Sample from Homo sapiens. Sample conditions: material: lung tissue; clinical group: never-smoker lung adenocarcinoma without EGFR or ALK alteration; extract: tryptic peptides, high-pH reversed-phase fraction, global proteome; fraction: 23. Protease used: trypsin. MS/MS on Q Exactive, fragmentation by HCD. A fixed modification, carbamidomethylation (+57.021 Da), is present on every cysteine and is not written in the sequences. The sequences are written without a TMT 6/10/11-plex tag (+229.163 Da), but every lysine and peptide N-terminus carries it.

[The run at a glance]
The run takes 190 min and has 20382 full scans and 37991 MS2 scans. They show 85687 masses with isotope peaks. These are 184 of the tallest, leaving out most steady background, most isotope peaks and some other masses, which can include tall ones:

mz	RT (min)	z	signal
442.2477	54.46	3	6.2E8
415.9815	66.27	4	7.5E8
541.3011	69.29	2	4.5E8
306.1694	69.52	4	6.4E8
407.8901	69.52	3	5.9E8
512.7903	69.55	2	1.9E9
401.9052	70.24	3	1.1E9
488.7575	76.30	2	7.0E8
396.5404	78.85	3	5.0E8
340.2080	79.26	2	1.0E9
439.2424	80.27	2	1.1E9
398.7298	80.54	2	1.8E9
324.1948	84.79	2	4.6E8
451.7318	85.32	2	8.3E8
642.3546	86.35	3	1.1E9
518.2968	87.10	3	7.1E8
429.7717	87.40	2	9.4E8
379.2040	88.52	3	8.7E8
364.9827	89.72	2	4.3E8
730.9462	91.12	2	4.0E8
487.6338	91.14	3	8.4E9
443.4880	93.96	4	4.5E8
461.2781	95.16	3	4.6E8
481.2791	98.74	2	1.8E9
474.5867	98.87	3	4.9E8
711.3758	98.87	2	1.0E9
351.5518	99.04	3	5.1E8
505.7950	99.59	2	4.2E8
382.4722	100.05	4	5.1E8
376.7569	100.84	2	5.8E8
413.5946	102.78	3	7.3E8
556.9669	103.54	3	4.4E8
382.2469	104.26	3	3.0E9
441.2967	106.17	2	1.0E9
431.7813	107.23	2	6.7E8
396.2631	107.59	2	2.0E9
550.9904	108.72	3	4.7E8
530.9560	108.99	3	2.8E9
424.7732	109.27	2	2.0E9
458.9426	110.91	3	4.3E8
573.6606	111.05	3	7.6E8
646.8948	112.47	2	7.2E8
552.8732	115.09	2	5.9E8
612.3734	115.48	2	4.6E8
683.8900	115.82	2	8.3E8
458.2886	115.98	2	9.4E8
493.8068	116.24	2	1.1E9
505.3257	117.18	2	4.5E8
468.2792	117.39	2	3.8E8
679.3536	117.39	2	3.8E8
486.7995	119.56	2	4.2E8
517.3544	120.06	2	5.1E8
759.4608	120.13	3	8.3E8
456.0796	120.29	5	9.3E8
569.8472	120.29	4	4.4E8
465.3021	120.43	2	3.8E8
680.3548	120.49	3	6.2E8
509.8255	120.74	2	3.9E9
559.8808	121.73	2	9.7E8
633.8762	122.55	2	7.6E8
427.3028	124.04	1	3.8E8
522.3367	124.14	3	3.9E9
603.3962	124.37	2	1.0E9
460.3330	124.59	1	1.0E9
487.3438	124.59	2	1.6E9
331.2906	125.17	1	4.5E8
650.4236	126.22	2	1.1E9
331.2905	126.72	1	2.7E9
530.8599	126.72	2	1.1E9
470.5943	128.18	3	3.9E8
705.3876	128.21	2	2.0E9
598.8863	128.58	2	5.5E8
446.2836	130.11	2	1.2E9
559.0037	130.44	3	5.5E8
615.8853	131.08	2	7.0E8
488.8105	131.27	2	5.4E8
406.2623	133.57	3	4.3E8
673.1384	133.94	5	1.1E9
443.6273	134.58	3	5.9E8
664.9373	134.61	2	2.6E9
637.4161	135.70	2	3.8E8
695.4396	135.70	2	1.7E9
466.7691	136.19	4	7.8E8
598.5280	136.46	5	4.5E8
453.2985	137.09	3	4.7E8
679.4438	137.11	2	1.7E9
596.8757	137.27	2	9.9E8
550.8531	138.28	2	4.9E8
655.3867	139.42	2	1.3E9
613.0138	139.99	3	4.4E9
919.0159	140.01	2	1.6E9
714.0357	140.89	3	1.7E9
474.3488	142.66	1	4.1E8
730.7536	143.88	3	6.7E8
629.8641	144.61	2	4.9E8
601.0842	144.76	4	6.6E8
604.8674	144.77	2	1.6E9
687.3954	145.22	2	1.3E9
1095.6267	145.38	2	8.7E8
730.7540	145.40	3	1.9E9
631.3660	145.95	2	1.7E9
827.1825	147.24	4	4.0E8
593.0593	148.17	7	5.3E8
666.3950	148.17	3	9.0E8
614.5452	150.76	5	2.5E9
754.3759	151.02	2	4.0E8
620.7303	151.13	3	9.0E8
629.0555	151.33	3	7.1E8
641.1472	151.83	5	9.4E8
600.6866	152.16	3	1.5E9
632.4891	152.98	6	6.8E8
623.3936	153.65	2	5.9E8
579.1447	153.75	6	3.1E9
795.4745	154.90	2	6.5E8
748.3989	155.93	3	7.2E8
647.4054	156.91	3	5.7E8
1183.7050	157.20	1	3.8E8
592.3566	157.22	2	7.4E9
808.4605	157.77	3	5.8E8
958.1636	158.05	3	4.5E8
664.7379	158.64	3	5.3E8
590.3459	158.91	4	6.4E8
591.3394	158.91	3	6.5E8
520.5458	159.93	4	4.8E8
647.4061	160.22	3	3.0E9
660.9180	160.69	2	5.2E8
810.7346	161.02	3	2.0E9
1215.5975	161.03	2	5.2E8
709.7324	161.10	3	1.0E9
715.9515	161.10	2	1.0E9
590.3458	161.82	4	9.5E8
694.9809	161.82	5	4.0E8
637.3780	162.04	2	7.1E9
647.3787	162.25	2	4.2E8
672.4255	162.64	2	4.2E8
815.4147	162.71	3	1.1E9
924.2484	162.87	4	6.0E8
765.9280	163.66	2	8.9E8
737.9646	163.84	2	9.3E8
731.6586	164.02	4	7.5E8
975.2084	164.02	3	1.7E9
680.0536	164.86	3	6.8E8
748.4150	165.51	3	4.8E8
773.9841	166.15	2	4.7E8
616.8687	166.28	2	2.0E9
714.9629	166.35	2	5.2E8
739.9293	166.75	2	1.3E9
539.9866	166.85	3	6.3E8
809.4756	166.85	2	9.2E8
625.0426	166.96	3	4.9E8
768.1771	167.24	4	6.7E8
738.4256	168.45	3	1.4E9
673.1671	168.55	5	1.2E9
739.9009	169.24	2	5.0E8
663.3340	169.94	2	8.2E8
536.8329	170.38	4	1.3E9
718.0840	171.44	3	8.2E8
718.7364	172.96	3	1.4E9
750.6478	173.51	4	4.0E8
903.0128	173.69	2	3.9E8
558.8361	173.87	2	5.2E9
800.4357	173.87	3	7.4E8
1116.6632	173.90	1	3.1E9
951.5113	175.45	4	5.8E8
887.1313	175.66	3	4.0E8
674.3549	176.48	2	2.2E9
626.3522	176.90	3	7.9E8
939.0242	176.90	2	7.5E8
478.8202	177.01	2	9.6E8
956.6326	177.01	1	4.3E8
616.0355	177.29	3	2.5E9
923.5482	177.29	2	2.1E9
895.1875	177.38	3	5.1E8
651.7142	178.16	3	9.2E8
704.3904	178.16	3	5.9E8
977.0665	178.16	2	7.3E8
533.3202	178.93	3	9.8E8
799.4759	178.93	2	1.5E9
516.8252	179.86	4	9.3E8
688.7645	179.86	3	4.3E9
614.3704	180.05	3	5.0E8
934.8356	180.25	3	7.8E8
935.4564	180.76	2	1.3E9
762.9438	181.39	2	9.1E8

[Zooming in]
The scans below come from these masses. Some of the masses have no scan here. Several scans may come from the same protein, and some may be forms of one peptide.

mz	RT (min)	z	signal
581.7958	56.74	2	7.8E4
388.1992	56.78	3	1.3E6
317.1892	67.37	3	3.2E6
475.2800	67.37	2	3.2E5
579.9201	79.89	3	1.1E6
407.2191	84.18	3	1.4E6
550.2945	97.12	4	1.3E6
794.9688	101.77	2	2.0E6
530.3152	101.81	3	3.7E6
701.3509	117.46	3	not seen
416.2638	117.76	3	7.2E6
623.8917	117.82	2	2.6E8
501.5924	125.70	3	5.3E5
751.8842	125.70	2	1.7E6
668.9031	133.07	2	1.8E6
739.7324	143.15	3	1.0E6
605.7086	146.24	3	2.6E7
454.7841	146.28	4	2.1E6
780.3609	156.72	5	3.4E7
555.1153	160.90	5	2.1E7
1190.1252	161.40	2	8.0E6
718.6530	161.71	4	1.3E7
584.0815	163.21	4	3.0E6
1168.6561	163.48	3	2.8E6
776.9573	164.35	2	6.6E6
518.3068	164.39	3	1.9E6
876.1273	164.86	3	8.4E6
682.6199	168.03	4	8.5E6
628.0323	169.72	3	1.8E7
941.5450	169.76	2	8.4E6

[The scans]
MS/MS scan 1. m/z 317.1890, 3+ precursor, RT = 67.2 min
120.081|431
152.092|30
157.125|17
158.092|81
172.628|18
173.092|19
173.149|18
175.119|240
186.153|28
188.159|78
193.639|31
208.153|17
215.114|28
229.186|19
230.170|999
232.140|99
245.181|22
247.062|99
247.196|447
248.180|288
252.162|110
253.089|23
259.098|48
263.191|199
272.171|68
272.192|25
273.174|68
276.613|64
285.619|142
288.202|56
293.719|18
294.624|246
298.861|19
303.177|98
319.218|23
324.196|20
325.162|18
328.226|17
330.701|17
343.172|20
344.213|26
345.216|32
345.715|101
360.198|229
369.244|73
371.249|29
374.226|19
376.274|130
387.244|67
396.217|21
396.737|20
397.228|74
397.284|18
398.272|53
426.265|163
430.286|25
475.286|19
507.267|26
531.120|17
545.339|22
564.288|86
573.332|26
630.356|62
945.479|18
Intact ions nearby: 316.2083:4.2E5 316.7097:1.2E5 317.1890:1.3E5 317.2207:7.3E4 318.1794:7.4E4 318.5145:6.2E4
Leading candidate: RGFGAGR (very likely)
Annotation: 230.170 is tag ion; 120.081 is Imm-F; 175.119 is y1; 360.198 is y4; 426.265 is b2-NH3; 232.140 is y2; 303.177 is y3; 564.288 is y6; 158.092 is y1-NH3; 630.356 is b4-NH3; 193.639 is b1^2; 152.092 is y3^2; 215.114 is y2-NH3; 507.267 is y5; 573.332 is b3-NH3; 343.172 is y4-NH3; 324.196 is b4^2

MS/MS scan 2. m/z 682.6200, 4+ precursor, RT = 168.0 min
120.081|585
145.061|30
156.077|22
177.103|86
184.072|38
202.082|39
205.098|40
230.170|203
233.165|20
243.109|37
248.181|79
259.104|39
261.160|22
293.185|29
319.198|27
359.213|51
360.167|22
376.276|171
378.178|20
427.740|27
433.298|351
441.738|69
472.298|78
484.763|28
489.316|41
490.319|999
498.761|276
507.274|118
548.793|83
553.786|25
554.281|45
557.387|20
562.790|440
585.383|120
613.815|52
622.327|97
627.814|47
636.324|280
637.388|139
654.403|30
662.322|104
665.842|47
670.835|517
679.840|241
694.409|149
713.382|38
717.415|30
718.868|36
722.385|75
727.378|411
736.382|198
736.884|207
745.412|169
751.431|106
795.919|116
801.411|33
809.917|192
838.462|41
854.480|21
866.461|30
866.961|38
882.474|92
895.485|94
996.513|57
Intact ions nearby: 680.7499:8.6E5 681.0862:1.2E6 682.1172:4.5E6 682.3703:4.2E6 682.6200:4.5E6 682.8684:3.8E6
Leading candidate: ELICHNQFSLFLVGSGGFGGK as its M+2 isotope (near certain)
Annotation: 490.319 is y3; 120.081 is Imm-F; 670.835 is b9-H2O^2; 562.790 is b7^2; 727.378 is b10-H2O^2; 433.298 is y2; 636.324 is b8^2; 498.761 is b6^2; 679.840 is b9^2; 736.884 is b10^2 13C; 230.170 is tag ion; 736.382 is b10^2; 809.917 is b11^2; 376.276 is y1; 745.412 is b4; 694.409 is y5; 637.388 is y4; 585.383 is b3; 751.431 is y6; 895.485 is y8; 882.474 is b5; 177.103 is int(GF-CO); 472.298 is b2; 441.738 is b5^2; 996.513 is b6; 359.213 is b1; 627.814 is b8-NH3^2; 554.281 is b7-NH3^2; 838.462 is y7; 205.098 is int(GF); 259.104 is int(GSGG); 202.082 is int(GSG); 866.961 is b12^2 13C; 184.072 is int(GSG-H2O); 243.109 is int(NQ); 801.411 is b11-NH3^2; 866.461 is b12^2; 717.415 is a4; 145.061 is int(GS); 319.198 is y4^2; 553.786 is b7-H2O^2; 261.160 is int(LF); 854.480 is a5; 557.387 is a3; 233.165 is int(LF-CO)

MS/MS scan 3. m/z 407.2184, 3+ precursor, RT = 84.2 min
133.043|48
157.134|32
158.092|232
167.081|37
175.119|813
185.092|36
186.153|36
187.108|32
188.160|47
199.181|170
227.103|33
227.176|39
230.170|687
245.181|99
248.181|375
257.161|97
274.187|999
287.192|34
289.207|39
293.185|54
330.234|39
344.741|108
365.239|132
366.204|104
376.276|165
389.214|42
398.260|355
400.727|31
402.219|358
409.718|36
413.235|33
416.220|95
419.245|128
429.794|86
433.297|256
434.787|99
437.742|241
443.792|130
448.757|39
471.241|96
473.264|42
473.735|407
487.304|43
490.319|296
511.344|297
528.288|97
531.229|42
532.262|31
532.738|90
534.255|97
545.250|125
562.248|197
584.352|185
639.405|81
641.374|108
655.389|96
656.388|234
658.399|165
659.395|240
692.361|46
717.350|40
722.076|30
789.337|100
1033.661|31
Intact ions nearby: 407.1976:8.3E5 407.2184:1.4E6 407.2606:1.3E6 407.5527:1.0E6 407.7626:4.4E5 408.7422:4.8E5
Leading candidate: GDCLRDVR (near certain)
Annotation: 274.187 is y2; 175.119 is y1; 230.170 is tag ion; 473.735 is b6^2; 402.219 is b2; 158.092 is y1-NH3; 562.248 is b3; 658.399 is y5; 545.250 is int(DCLR); 641.374 is y5-NH3; 534.255 is a3; 257.161 is y2-NH3; 528.288 is y4-NH3; 416.220 is b5^2; 133.043 is Imm-C(cam); 389.214 is y3; 409.718 is y6^2; 287.192 is b1

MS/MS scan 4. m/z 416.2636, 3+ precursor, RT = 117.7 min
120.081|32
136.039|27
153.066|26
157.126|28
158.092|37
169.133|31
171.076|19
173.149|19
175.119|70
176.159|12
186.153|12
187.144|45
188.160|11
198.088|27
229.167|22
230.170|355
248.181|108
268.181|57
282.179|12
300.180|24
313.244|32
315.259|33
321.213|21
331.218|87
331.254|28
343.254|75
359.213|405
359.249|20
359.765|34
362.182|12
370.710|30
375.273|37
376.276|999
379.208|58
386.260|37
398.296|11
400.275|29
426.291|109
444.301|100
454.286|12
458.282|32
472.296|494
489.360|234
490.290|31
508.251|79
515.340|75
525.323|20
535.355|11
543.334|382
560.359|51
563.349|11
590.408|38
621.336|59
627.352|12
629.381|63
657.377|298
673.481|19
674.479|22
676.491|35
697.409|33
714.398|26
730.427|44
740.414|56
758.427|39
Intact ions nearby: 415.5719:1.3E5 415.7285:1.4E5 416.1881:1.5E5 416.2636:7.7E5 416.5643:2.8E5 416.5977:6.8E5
Leading candidate: ELANTIK (near certain)
Annotation: 376.276 is y1; 472.296 is b2; 359.213 is b1; 543.334 is b3; 230.170 is tag ion; 657.377 is b4; 489.360 is y2; 444.301 is a2; 331.218 is a1; 515.340 is a3; 629.381 is a4; 740.414 is b5-H2O; 730.427 is a5; 758.427 is b5; 590.408 is y3; 359.249 is y1-NH3; 525.323 is b3-H2O; 454.286 is b2-H2O

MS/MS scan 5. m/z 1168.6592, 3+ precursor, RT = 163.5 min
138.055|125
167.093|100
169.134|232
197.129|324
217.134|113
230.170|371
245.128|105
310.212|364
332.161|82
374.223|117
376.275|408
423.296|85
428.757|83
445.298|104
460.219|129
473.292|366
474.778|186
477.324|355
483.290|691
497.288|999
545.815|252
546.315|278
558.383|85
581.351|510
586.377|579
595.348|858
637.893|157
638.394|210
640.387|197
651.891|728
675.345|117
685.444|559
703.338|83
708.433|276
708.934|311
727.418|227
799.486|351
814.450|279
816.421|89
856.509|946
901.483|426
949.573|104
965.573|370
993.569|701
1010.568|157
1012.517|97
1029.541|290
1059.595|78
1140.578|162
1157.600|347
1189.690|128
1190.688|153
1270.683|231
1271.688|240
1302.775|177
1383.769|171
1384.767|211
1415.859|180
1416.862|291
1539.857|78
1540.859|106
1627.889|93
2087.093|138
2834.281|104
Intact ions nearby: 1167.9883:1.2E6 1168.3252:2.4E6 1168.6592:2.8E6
Leading candidate: GSVLVNGHPVLLPFSQSGVLIQQSSSYTK as its M+3 isotope (near certain)
Annotation: 497.288 is b8^2; 856.509 is b7; 595.348 is b10^2; 651.891 is b11^2; 993.569 is b8; 483.290 is int(LIQQ); 586.377 is b4; 685.444 is b5; 901.483 is y6; 376.275 is y1; 230.170 is tag ion; 965.573 is a8; 473.292 is b3; 310.212 is int(PVL); 477.324 is y2; 799.486 is b6; 1157.600 is y8; 197.129 is int(PV); 708.934 is b12^2 13C; 1416.862 is b12 13C; 1029.541 is y7; 814.450 is y5; 546.315 is b9^2 13C; 708.433 is b12^2; 545.815 is b9^2; 1271.688 is y9 13C; 169.134 is int(PV-CO); 1270.683 is y9; 727.418 is y4; 1384.767 is y10 13C; 640.387 is y3; 1415.859 is b12; 1302.775 is b11; 1383.769 is y10; 1140.578 is y8-NH3; 1190.688 is b10 13C; 460.219 is int(PFSQ); 1189.690 is b10; 374.223 is b2; 217.134 is int(PF-CO); 1540.859 is y12 13C; 245.128 is int(PF); 445.298 is a3; 1012.517 is y7-NH3; 558.383 is a4; 423.296 is int(PVLL); 332.161 is int(PFS); 1059.595 is b19^2; 1539.857 is y12

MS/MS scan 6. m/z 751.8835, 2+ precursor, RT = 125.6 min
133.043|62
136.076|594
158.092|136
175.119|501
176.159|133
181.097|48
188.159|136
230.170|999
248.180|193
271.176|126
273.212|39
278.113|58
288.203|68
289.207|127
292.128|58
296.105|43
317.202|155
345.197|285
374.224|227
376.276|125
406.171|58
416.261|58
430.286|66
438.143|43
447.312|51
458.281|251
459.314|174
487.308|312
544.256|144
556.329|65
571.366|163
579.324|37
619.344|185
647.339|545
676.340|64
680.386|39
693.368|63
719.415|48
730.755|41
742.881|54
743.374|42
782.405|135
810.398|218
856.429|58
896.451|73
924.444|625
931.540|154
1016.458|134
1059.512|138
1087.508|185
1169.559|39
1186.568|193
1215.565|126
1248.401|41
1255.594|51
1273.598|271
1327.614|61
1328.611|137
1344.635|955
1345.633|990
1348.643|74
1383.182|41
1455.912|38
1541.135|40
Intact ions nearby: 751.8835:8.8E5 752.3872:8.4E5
Leading candidate: SGLCYNYQIR (near certain)
Annotation: 230.170 is tag ion; 924.444 is b6; 136.076 is Imm-Y; 647.339 is b4; 175.119 is y1; 487.308 is b3; 374.224 is b2; 810.398 is b5; 1186.568 is y9; 1087.508 is b7; 619.344 is a4; 459.314 is a3; 317.202 is b1; 1059.512 is a7; 158.092 is y1-NH3; 782.405 is a5; 1016.458 is y7; 289.207 is a1; 1215.565 is b8; 271.176 is y2-NH3; 896.451 is a6; 288.203 is y2; 676.340 is y5-NH3; 693.368 is y5; 133.043 is Imm-C(cam); 278.113 is int(YN); 856.429 is y6; 292.128 is int(YQ); 406.171 is int(NYQ); 416.261 is y3; 742.881 is prec-H2O^2; 438.143 is int(CYN); 743.374 is prec-NH3^2; 579.324 is y4

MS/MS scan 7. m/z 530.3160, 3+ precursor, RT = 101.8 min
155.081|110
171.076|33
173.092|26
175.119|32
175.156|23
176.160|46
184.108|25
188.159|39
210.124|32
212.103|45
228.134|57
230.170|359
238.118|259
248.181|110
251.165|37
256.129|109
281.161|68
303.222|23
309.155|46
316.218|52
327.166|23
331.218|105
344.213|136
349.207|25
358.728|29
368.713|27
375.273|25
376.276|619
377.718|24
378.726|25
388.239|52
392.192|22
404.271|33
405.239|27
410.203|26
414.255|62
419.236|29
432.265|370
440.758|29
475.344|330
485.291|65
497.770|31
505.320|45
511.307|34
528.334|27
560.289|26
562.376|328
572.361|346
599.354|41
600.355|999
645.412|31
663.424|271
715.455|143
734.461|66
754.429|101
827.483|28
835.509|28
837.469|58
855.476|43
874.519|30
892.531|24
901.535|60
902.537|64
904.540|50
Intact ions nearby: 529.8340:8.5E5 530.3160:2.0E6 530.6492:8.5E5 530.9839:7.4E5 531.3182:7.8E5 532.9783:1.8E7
Leading candidate: TTPAPGTATSVK (near certain)
Annotation: 600.355 is b4; 376.276 is y1; 432.265 is b2; 230.170 is tag ion; 572.361 is a4; 475.344 is y2; 562.376 is y3; 663.424 is y4; 238.118 is int(PGT-H2O); 155.081 is int(PG); 256.129 is int(PGT); 331.218 is b1; 754.429 is b6; 734.461 is y5; 414.255 is b2-H2O; 837.469 is b7-H2O; 855.476 is b7; 511.307 is b3-H2O; 404.271 is a2; 645.412 is y4-H2O; 874.519 is y7-H2O; 358.728 is y5-H2O^2; 827.483 is a7; 835.509 is y6; 173.092 is int(TA); 892.531 is y7; 303.222 is a1; 327.166 is int(APGT)

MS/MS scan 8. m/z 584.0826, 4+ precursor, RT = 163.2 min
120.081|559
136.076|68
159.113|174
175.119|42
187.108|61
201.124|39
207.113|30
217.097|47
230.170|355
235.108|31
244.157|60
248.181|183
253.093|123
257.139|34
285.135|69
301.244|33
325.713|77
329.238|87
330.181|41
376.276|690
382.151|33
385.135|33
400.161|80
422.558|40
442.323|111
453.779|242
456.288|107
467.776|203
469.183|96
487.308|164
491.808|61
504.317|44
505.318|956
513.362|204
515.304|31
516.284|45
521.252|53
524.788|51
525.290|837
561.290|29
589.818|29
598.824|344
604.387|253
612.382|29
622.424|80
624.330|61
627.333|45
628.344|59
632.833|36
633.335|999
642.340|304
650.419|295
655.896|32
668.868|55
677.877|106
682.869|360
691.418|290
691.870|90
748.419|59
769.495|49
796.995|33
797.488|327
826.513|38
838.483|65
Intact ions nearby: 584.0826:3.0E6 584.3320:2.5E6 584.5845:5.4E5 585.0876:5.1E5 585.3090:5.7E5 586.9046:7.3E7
Leading candidate: VIAHFHDFSVLFSVEK (near certain)
Annotation: 633.335 is b9-H2O^2; 505.318 is y2; 525.290 is b7^2; 376.276 is y1; 120.081 is Imm-F; 682.869 is b10-H2O^2; 230.170 is tag ion; 598.824 is b8^2; 797.488 is b5; 642.340 is b9^2; 650.419 is b4; 691.418 is y4; 604.387 is y3; 513.362 is b3; 467.776 is b6^2; 159.113 is int(SV-CO); 487.308 is y2-H2O; 253.093 is int(HD); 442.323 is b2; 691.870 is b10^2; 329.238 is b1; 400.161 is int(FHD); 622.424 is a4; 325.713 is b4^2; 285.135 is int(HF); 838.483 is y5; 187.108 is int(SV); 244.157 is y2-H2O^2; 748.419 is b11^2; 769.495 is a5; 217.097 is int(FS-H2O); 516.284 is b7-H2O^2; 257.139 is int(HF-CO); 301.244 is a1; 235.108 is int(FS); 207.113 is int(FS-CO); 589.818 is b8-H2O^2

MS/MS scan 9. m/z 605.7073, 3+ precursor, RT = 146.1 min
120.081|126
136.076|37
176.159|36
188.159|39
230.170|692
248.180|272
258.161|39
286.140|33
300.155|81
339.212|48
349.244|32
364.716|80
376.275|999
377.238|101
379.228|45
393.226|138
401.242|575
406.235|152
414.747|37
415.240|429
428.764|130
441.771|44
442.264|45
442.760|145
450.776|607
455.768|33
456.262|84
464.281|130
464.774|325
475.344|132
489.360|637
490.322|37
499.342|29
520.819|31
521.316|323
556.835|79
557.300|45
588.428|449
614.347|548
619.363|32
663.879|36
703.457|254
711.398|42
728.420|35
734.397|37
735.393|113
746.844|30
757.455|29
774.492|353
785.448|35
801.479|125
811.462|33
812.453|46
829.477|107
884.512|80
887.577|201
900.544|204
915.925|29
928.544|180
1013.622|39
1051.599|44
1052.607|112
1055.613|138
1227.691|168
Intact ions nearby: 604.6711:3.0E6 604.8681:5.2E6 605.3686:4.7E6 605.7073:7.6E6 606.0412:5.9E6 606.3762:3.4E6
Leading candidate: REVNTVLADVIK (near certain)
Annotation: 376.275 is y1; 230.170 is tag ion; 489.360 is y2; 614.347 is b9^2; 588.428 is y3; 415.240 is b5^2; 774.492 is y5; 464.774 is b6^2; 521.316 is b7^2; 703.457 is y4; 900.544 is a6; 887.577 is y6; 928.544 is b6; 1227.691 is b9; 406.235 is b5-H2O^2; 801.479 is a5; 829.477 is b5; 456.262 is b6-NH3^2; 300.155 is int(LAD); 364.716 is b4^2; 556.835 is b8^2; 812.453 is b5-NH3; 711.398 is b4-NH3; 258.161 is b2^2; 663.879 is b10^2; 728.420 is b4; 455.768 is b6-H2O^2; 811.462 is b5-H2O; 286.140 is int(ADV)

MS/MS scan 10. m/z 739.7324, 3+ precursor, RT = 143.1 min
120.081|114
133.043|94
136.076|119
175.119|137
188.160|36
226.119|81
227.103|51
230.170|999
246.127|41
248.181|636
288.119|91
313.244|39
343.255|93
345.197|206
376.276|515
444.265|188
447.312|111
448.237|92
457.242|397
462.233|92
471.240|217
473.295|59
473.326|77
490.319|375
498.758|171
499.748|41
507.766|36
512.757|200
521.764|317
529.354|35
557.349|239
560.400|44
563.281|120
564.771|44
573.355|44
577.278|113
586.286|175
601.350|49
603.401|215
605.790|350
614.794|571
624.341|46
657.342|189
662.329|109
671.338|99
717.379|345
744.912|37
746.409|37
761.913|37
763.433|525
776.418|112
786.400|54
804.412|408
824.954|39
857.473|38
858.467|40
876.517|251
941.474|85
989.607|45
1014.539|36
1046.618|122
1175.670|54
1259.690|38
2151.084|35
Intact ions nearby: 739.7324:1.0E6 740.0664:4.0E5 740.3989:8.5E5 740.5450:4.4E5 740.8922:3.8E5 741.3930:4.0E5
Leading candidate: DVICSHTEGLICLNK (near certain)
Annotation: 230.170 is tag ion; 614.794 is b9^2; 763.433 is y4; 376.276 is y1; 804.412 is b5; 490.319 is y2; 605.790 is b9-H2O^2; 717.379 is b4; 521.764 is b7^2; 876.517 is y5; 557.349 is b3; 471.240 is b6^2; 603.401 is y3; 345.197 is b1; 512.757 is b7-H2O^2; 444.265 is b2; 586.286 is b8^2; 1046.618 is y7; 577.278 is b8-H2O^2; 776.418 is a5; 662.329 is b10-H2O^2; 671.338 is b10^2; 133.043 is Imm-C(cam); 462.233 is b6-H2O^2; 288.119 is int(TEG); 941.474 is b6; 473.295 is y2-NH3; 786.400 is b5-H2O; 1175.670 is y8; 989.607 is y6; 1259.690 is y9-NH3; 746.409 is y4-NH3; 529.354 is a3

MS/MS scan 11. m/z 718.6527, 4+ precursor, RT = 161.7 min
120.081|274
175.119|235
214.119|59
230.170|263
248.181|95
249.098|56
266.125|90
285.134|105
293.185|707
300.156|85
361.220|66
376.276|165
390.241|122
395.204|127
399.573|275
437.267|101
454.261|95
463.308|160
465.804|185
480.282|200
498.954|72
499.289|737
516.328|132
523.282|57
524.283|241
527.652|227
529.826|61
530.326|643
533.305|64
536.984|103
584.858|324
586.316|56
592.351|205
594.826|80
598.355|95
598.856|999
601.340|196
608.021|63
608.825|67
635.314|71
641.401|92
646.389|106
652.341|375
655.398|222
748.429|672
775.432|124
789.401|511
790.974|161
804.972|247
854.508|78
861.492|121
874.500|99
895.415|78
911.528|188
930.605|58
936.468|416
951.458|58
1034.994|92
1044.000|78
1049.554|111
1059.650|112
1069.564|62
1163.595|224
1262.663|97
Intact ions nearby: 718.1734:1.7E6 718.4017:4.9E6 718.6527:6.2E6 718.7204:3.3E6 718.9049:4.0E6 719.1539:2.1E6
Leading candidate: TKLEEHLEGIVNIFHQYSVR as its M+1 isotope (near certain)
Annotation: 598.856 is b6^2; 499.289 is b9^3; 748.429 is b9^2; 530.326 is b5^2; 789.401 is y6; 936.468 is y7; 652.341 is y5; 399.573 is b6^3; 120.081 is Imm-F; 230.170 is tag ion; 804.972 is b10^2; 524.283 is y4; 175.119 is y1; 1163.595 is y9; 655.398 is b7^2; 480.282 is b8^3; 911.528 is b12^2; 465.804 is b4^2; 395.204 is y6^2; 1059.650 is b5; 1049.554 is y8; 646.389 is b7-H2O^2; 285.134 is int(FH); 536.984 is b10^3; 437.267 is b7^3; 1262.663 is y10; 266.125 is int(HQ); 300.156 is int(LEG); 854.508 is b11^2; 635.314 is y5-NH3; 361.220 is y3; 608.021 is b12^3; 214.119 is int(VN); 930.605 is b4

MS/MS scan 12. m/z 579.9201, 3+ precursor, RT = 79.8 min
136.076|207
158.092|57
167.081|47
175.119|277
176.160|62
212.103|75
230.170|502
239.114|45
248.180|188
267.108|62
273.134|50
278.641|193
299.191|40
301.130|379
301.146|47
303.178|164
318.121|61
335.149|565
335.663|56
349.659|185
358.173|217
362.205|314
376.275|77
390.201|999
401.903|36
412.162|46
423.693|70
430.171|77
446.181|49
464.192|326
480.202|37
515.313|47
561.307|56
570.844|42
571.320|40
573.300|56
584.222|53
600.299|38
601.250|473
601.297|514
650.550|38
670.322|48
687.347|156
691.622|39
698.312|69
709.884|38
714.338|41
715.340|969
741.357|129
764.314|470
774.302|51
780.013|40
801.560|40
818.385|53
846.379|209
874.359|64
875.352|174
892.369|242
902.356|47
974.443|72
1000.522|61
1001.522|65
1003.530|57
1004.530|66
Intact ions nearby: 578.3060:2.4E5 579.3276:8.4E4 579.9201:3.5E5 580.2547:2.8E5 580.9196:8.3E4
Leading candidate: CPNNMQYHECR (near certain)
Annotation: 390.201 is b1; 715.340 is b4; 335.149 is y2; 601.297 is b3; 230.170 is tag ion; 601.250 is y4; 764.314 is y5; 301.130 is y4^2; 464.192 is y3; 362.205 is a1; 175.119 is y1; 892.369 is y6; 846.379 is b5; 136.076 is Imm-Y; 875.352 is y6-NH3; 687.347 is a4; 430.171 is int(YHE); 212.103 is int(PN); 974.443 is b6; 698.312 is b4-NH3; 874.359 is y6-H2O; 267.108 is int(HE); 318.121 is y2-NH3; 158.092 is y1-NH3; 573.300 is a3; 584.222 is y4-NH3; 818.385 is a5; 446.181 is y3-H2O; 412.162 is int(YHE-H2O); 239.114 is int(HE-CO)

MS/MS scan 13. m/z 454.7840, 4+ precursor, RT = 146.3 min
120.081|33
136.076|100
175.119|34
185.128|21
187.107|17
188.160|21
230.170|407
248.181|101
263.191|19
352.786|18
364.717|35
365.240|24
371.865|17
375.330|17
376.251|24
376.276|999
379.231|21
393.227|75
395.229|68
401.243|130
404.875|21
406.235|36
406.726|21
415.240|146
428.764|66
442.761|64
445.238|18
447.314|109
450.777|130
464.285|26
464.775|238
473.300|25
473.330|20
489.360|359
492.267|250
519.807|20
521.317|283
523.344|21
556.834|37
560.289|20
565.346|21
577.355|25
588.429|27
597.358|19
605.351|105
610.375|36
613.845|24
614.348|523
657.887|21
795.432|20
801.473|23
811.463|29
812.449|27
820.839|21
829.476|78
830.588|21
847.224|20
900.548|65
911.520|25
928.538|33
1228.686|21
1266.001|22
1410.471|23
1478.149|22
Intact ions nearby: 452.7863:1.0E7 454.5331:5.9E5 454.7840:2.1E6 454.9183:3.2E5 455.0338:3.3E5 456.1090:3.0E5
Leading candidate: REVNTVLADVIK as its M+1 isotope (near certain)
Annotation: 376.276 is y1; 614.348 is b9^2; 230.170 is tag ion; 489.360 is y2; 521.317 is b7^2; 464.775 is b6^2; 415.240 is b5^2; 829.476 is b5; 900.548 is a6; 556.834 is b8^2; 406.235 is b5-H2O^2; 364.717 is b4^2; 928.538 is b6; 811.463 is b5-H2O; 812.449 is b5-NH3; 588.429 is y3; 911.520 is b6-NH3; 801.473 is a5; 185.128 is int(LA); 406.726 is b5-NH3^2; 597.358 is b3-NH3

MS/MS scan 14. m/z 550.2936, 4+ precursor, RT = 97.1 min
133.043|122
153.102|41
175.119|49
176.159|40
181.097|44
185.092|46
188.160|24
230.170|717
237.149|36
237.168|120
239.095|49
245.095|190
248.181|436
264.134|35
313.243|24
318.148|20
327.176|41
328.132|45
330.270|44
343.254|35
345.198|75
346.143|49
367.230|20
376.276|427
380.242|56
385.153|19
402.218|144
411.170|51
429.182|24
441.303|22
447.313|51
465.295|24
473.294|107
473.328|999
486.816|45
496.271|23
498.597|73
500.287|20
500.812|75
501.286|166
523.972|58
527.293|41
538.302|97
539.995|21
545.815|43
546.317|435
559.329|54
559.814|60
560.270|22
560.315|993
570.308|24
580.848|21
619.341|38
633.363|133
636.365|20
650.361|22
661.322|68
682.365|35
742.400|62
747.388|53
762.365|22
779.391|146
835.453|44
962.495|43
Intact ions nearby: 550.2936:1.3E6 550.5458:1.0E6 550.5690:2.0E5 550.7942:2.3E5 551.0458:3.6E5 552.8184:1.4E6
Leading candidate: DGVCTKPM[+15.9949]TTCPK (near certain)
Annotation: 473.328 is y2; 560.315 is b6^2; 230.170 is tag ion; 376.276 is y1; 245.095 is int(PM[+15.9949]); 501.286 is b3; 402.218 is b2; 633.363 is y3; 133.043 is Imm-C(cam); 237.168 is y2^2; 473.294 is a3; 345.198 is b1; 661.322 is b4; 346.143 is int(PM[+15.9949]T); 328.132 is int(PM[+15.9949]T-H2O); 835.453 is y5; 619.341 is int(CTK); 682.365 is b8^2; 762.365 is b5

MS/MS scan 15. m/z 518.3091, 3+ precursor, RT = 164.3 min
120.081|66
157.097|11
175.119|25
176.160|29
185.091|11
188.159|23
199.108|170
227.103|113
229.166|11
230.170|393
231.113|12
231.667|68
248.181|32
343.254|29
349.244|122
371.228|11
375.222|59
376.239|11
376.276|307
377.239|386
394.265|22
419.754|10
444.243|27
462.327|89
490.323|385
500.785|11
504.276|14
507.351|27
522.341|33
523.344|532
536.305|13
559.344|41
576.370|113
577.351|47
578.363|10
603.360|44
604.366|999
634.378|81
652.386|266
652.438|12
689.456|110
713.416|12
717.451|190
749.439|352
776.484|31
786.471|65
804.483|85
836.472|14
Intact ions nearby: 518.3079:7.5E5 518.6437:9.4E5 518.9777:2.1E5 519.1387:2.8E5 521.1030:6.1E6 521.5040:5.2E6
Leading candidate: FINLSPEFK (near certain)
Annotation: 604.366 is b3; 523.344 is y2; 230.170 is tag ion; 377.239 is b1; 490.323 is b2; 749.439 is y4; 376.276 is y1; 652.386 is y3; 717.451 is b4; 199.108 is int(PE-CO); 349.244 is a1; 576.370 is a3; 227.103 is int(PE); 689.456 is a4; 462.327 is a2; 804.483 is b5; 634.378 is y3-H2O; 120.081 is Imm-F; 786.471 is b5-H2O; 375.222 is y4^2; 776.484 is a5; 836.472 is y5; 185.091 is int(SP); 157.097 is int(SP-CO)

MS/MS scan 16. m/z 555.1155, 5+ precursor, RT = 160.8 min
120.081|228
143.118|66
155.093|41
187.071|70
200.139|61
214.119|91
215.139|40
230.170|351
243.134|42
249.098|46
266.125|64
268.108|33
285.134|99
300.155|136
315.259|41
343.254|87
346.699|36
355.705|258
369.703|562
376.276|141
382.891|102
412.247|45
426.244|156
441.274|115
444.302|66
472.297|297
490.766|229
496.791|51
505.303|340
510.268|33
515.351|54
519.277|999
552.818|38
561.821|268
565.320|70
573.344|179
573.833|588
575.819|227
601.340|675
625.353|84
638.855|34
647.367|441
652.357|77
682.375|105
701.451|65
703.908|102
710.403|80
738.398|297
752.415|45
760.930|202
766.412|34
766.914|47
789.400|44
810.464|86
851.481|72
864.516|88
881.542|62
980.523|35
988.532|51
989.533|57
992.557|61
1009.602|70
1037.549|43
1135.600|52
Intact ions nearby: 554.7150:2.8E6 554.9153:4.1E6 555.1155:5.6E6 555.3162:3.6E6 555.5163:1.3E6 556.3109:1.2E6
Leading candidate: LEEHLEGIVNIFHQYSVRK as its M+2 isotope (near certain)
Annotation: 519.277 is b7^2; 601.340 is b3; 573.833 is y7^2; 369.703 is b4^2; 647.367 is y8^2; 230.170 is tag ion; 505.303 is y6^2; 738.398 is b4; 472.297 is b2; 490.766 is b6^2; 120.081 is Imm-F; 575.819 is b8^2; 760.930 is y10^2; 573.344 is a3; 426.244 is b5^2; 376.276 is y1; 300.155 is int(LEG); 441.274 is y5^2; 682.375 is b10^2; 703.908 is y9^2; 382.891 is y7^3; 285.134 is int(FH); 214.119 is int(VN); 864.516 is y5-NH3; 343.254 is b1; 810.464 is y11^2; 625.353 is b9^2; 710.403 is a4; 851.481 is b5; 565.320 is y7-NH3^2; 187.071 is int(EG); 1009.602 is y6; 444.302 is a2; 701.451 is y4-NH3; 266.125 is int(HQ); 881.542 is y5; 515.351 is y2-NH3; 496.791 is y6-NH3^2; 752.415 is y10-NH3^2; 1037.549 is b7; 243.134 is int(LE); 315.259 is a1; 215.139 is int(LE-CO); 980.523 is b6; 638.855 is y8-NH3^2; 510.268 is b7-H2O^2

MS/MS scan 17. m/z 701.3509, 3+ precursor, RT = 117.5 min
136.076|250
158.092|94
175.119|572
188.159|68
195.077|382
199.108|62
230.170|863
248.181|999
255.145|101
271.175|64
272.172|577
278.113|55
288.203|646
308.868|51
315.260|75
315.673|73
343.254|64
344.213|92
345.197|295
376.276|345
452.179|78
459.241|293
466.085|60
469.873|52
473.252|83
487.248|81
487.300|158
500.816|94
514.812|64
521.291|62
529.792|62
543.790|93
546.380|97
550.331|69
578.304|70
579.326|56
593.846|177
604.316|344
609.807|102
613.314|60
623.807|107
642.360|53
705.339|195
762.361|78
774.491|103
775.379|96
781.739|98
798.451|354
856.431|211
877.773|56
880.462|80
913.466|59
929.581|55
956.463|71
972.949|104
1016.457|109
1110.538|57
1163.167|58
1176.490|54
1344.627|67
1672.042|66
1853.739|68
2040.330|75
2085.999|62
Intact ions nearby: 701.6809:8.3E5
Against scan 6, this peptide measures about 599.28 Da heavier. Shared peaks include scan 6's y1, y2, y4, y6 and y7.
Leading candidate: N[+0.9840]REQASGLCYNYQIR (near certain)
Annotation: 230.170 is tag ion; 288.203 is y2; 175.119 is y1; 345.197 is b1; 136.076 is Imm-Y; 856.431 is y6; 705.339 is b10^2; 1016.457 is y7; 623.807 is b9^2; 158.092 is y1-NH3; 543.790 is b8^2; 487.248 is b7^2; 762.361 is b11^2; 315.673 is b3^2; 956.463 is b7-NH3; 1344.627 is y11; 271.175 is y2-NH3; 613.314 is b3-NH3; 579.326 is y4

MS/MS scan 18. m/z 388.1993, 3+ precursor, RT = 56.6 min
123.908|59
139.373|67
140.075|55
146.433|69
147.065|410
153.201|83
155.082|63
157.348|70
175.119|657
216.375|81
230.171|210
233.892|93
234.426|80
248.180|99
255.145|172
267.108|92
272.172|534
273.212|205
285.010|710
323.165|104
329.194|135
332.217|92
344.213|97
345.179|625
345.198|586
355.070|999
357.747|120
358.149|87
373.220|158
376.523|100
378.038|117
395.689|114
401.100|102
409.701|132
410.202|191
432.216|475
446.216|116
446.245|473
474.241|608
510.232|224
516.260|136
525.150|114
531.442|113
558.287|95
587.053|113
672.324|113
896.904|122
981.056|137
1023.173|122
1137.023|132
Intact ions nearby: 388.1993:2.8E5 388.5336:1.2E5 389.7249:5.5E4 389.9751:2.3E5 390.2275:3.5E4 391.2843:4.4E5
Leading candidate: DECRTPR (very likely)
Annotation: 175.119 is y1; 345.179 is y5^2; 474.241 is b2; 345.198 is b1; 272.172 is y2; 446.245 is a2; 230.171 is tag ion; 255.145 is y2-NH3; 373.220 is y3; 409.701 is y6^2; 446.216 is b5^2; 395.689 is b4^2; 672.324 is y5-NH3

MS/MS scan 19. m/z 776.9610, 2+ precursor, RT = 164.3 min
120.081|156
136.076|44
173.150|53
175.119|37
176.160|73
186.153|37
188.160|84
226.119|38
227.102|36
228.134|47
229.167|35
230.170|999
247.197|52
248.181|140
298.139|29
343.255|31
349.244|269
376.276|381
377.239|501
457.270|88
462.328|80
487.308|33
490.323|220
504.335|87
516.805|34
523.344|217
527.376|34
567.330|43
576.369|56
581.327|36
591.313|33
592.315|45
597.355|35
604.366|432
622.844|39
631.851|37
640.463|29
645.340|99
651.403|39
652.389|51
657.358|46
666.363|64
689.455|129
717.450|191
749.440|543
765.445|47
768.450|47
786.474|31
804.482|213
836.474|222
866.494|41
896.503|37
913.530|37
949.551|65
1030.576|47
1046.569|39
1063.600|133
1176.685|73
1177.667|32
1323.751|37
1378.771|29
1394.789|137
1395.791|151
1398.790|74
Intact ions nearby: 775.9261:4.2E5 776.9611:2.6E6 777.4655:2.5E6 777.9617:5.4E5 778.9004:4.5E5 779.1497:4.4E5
The same neutral mass as scan 15, at another charge and at about the same time. The peaks in common include that scan's b3, b4, b5, y1, y2, y3, y4 and y5.
Leading candidate: FINLSPEFK (near certain)
Annotation: 230.170 is tag ion; 749.440 is y4; 377.239 is b1; 604.366 is b3; 376.276 is y1; 349.244 is a1; 836.474 is y5; 490.323 is b2; 523.344 is y2; 804.482 is b5; 717.450 is b4; 120.081 is Imm-F; 1063.600 is y7; 689.455 is a4; 462.328 is a2; 1176.685 is y8; 949.551 is y6; 576.369 is a3; 652.389 is y3; 1030.576 is b7; 228.134 is int(IN); 768.450 is prec-NH3^2; 1046.569 is y7-NH3; 227.102 is int(PE); 786.474 is b5-H2O

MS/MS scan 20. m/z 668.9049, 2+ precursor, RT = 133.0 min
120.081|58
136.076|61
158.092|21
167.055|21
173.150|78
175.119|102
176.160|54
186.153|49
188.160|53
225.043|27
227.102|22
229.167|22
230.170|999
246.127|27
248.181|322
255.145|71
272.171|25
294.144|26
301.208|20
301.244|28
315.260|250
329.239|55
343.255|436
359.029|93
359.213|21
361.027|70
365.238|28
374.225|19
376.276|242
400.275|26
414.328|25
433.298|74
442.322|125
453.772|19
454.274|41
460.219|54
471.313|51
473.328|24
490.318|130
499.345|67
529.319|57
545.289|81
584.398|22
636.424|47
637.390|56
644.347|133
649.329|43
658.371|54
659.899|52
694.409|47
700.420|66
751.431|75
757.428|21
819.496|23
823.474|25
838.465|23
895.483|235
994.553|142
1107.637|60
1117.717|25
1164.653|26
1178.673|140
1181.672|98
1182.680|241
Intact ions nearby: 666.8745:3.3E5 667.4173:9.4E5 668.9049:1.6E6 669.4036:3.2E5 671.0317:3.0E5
Leading candidate: LVGSGGFGGK (near certain)
Annotation: 230.170 is tag ion; 343.255 is b1; 315.260 is a1; 376.276 is y1; 895.483 is y8; 994.553 is y9; 490.318 is y3; 442.322 is b2; 751.431 is y6; 433.298 is y2; 499.345 is b3; 700.420 is b6; 120.081 is Imm-F; 637.390 is y4; 659.899 is prec-H2O^2; 694.409 is y5; 414.328 is a2; 838.465 is y7

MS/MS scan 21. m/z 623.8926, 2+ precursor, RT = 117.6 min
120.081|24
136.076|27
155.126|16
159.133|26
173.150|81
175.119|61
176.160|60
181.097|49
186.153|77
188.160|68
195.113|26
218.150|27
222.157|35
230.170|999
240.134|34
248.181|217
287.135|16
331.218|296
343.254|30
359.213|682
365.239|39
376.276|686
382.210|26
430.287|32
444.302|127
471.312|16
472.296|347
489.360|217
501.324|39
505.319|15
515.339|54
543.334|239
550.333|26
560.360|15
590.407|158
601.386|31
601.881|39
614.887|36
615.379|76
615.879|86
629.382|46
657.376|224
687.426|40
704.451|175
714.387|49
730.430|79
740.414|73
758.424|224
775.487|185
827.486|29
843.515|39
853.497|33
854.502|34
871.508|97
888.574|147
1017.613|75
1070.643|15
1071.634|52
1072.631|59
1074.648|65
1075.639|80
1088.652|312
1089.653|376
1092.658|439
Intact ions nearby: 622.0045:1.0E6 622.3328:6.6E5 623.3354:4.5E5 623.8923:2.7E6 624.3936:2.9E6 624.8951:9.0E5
Same neutral mass as scan 4, in a different charge state and at about the same time. Shared peaks include that scan's b1, b2, b3, b4, b5, y1, y2 and y3.
Leading candidate: ELANTIK (near certain)
Annotation: 230.170 is tag ion; 376.276 is y1; 359.213 is b1; 472.296 is b2; 331.218 is a1; 543.334 is b3; 657.376 is b4; 758.424 is b5; 489.360 is y2; 775.487 is y5; 704.451 is y4; 590.407 is y3; 888.574 is y6; 444.302 is a2; 871.508 is b6; 615.879 is prec-NH3^2 13C; 730.430 is a5; 615.379 is prec-NH3^2; 740.414 is b5-H2O; 515.339 is a3; 629.382 is a4; 687.426 is y4-NH3; 843.515 is a6; 614.887 is prec-H2O^2; 854.502 is b6-H2O 13C; 853.497 is b6-H2O; 287.135 is int(ANT)

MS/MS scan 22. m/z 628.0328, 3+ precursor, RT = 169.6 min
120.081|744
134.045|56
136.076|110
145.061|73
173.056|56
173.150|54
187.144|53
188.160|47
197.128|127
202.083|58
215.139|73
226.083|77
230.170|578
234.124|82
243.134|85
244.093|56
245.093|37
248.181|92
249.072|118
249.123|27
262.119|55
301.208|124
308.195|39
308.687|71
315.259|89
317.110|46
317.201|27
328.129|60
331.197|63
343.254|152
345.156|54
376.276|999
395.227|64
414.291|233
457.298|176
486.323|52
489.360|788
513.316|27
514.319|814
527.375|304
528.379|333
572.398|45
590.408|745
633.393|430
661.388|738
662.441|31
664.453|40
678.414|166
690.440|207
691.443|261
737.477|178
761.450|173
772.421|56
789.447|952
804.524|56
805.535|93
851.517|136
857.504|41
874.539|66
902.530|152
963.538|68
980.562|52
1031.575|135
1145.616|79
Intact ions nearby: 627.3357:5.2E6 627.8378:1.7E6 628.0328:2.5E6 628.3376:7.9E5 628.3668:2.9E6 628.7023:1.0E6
Leading candidate: LNGFQLENFTLK (near certain)
Annotation: 376.276 is y1; 789.447 is b5; 514.319 is b3; 489.360 is y2; 590.408 is y3; 120.081 is Imm-F; 661.388 is b4; 230.170 is tag ion; 633.393 is a4; 737.477 is y4; 457.298 is b2; 761.450 is a5; 902.530 is b6; 343.254 is b1; 851.517 is y5; 1031.575 is b7; 197.128 is int(TL-H2O); 315.259 is a1; 243.134 is int(LE); 234.124 is int(NF-CO); 1145.616 is b8; 226.083 is int(EN-H2O); 215.139 is int(TL); 963.538 is y6-NH3; 874.539 is a6; 772.421 is b5-NH3; 244.093 is int(EN); 262.119 is int(NF); 187.144 is int(TL-CO); 486.323 is a3; 980.562 is y6; 572.398 is y3-H2O; 249.123 is int(FT)

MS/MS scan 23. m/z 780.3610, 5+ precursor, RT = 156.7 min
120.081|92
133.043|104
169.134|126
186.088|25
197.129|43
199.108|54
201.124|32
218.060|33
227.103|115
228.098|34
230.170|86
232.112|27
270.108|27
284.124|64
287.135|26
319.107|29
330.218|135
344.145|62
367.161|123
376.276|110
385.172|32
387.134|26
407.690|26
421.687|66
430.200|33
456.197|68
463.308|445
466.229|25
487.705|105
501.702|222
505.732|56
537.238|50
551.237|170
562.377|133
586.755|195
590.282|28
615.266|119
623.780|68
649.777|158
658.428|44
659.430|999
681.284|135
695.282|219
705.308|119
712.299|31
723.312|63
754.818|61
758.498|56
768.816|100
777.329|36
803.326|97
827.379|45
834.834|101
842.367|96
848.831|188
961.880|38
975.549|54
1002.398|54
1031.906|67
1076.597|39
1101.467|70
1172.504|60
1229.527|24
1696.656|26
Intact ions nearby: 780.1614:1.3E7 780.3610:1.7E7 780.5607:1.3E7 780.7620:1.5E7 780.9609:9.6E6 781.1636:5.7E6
Leading candidate: ACEDHCVAGCFCPEGTVLDDIGQTGCVPVSK as its M+1 isotope (near certain)
Annotation: 659.430 is y4; 463.308 is y2; 501.702 is b6^2; 695.282 is b10^2; 586.755 is b8^2; 848.831 is b12^2; 551.237 is b7^2; 330.218 is y4^2; 562.377 is y3; 169.134 is int(VP-CO); 615.266 is b9^2; 705.308 is b4; 227.103 is int(PE); 376.276 is y1; 133.043 is Imm-C(cam); 768.816 is b11^2; 842.367 is b5; 120.081 is Imm-F; 230.170 is tag ion; 1101.467 is b7; 1031.906 is b16-H2O^2; 421.687 is b5^2; 284.124 is int(PEG); 344.145 is int(LDD); 1172.504 is b8; 758.498 is y5; 1002.398 is b6; 199.108 is int(PE-CO); 975.549 is y7; 197.129 is int(VP); 1076.597 is y8; 961.880 is b14^2; 218.060 is int(GC); 201.124 is int(TV); 385.172 is int(PEGT); 319.107 is int(TGC); 590.282 is b3; 387.134 is int(CPE); 1696.656 is b12; 287.135 is int(GQT); 186.088 is int(GQ); 1229.527 is b9

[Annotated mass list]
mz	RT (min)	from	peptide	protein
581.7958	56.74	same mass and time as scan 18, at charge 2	DECRTPR	MUC5AC
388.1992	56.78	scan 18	DECRTPR	MUC5AC
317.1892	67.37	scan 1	RGFGAGR	RBMXL1 (or a close relative)
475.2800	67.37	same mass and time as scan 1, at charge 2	RGFGAGR	RBMXL1 (or a close relative)
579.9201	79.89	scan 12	CPNNMQYHECR	MUC5AC
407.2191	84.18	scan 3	GDCLRDVR	MUC5AC
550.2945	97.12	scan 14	DGVCTKPM[+15.9949]TTCPK	MUC5AC
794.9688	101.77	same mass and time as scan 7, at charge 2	TTPAPGTATSVK	MUC5AC
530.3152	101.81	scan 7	TTPAPGTATSVK	MUC5AC
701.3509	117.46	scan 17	N[+0.9840]REQASGLCYNYQIR	MUC5AC
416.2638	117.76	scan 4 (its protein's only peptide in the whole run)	ELANTIK	S100A12 (rests on one peptide)
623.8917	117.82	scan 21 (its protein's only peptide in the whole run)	ELANTIK	S100A12 (rests on one peptide)
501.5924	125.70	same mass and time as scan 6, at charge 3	SGLCYNYQIR	MUC5AC
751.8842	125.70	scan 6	SGLCYNYQIR	MUC5AC
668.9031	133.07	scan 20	LVGSGGFGGK	HSD17B4
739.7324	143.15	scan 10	DVICSHTEGLICLNK	MUC5AC
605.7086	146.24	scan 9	REVNTVLADVIK	VPS35L
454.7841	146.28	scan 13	REVNTVLADVIK as its M+1 isotope	VPS35L
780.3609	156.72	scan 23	ACEDHCVAGCFCPEGTVLDDIGQTGCVPVSK as its M+1 isotope	MUC5AC
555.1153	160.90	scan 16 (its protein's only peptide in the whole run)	LEEHLEGIVNIFHQYSVRK as its M+2 isotope	S100A12 (rests on one peptide)
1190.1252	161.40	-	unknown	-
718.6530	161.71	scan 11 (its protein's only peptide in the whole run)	TKLEEHLEGIVNIFHQYSVR as its M+1 isotope	S100A12 (rests on one peptide)
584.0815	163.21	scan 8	VIAHFHDFSVLFSVEK	VPS35L
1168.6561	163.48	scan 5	GSVLVNGHPVLLPFSQSGVLIQQSSSYTK as its M+3 isotope	MUC5AC
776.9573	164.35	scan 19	FINLSPEFK	MUC5AC
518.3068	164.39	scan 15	FINLSPEFK	MUC5AC
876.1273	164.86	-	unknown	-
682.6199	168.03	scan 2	ELICHNQFSLFLVGSGGFGGK as its M+2 isotope	HSD17B4
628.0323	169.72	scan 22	LNGFQLENFTLK	IGF2BP3
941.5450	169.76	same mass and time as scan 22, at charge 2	LNGFQLENFTLK	IGF2BP3

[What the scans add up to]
- Scans 2 and 20: 2 peptides of Peroxisomal multifunctional enzyme type 2 (HSD17B4, P51659). These scans cover residues 452-472 of its 736 residues.
- Scans 3, 5, 6, 7, 10, 12, 14, 15, 17, 18, 19 and 23: 11 peptides of Mucin-5AC (MUC5AC, P98088). These scans cover residues 150-178, 338-348, 363-393, 694-706, 1021-1029, 1194-1201, 1458-1472, 1523-1534, 1640-1654 and 5072-5078 of its 5654 residues.
- Scans 4, 11, 16 and 21: 3 peptides of Protein S100-A12 (S100A12, P80511). These scans cover residues 2-22 and 40-46 of its 92 residues.
- Scans 8, 9 and 13: 2 peptides of VPS35 endosomal protein-sorting factor-like (VPS35L, Q7Z3J2). These scans cover residues 520-531 and 553-568 of its 963 residues.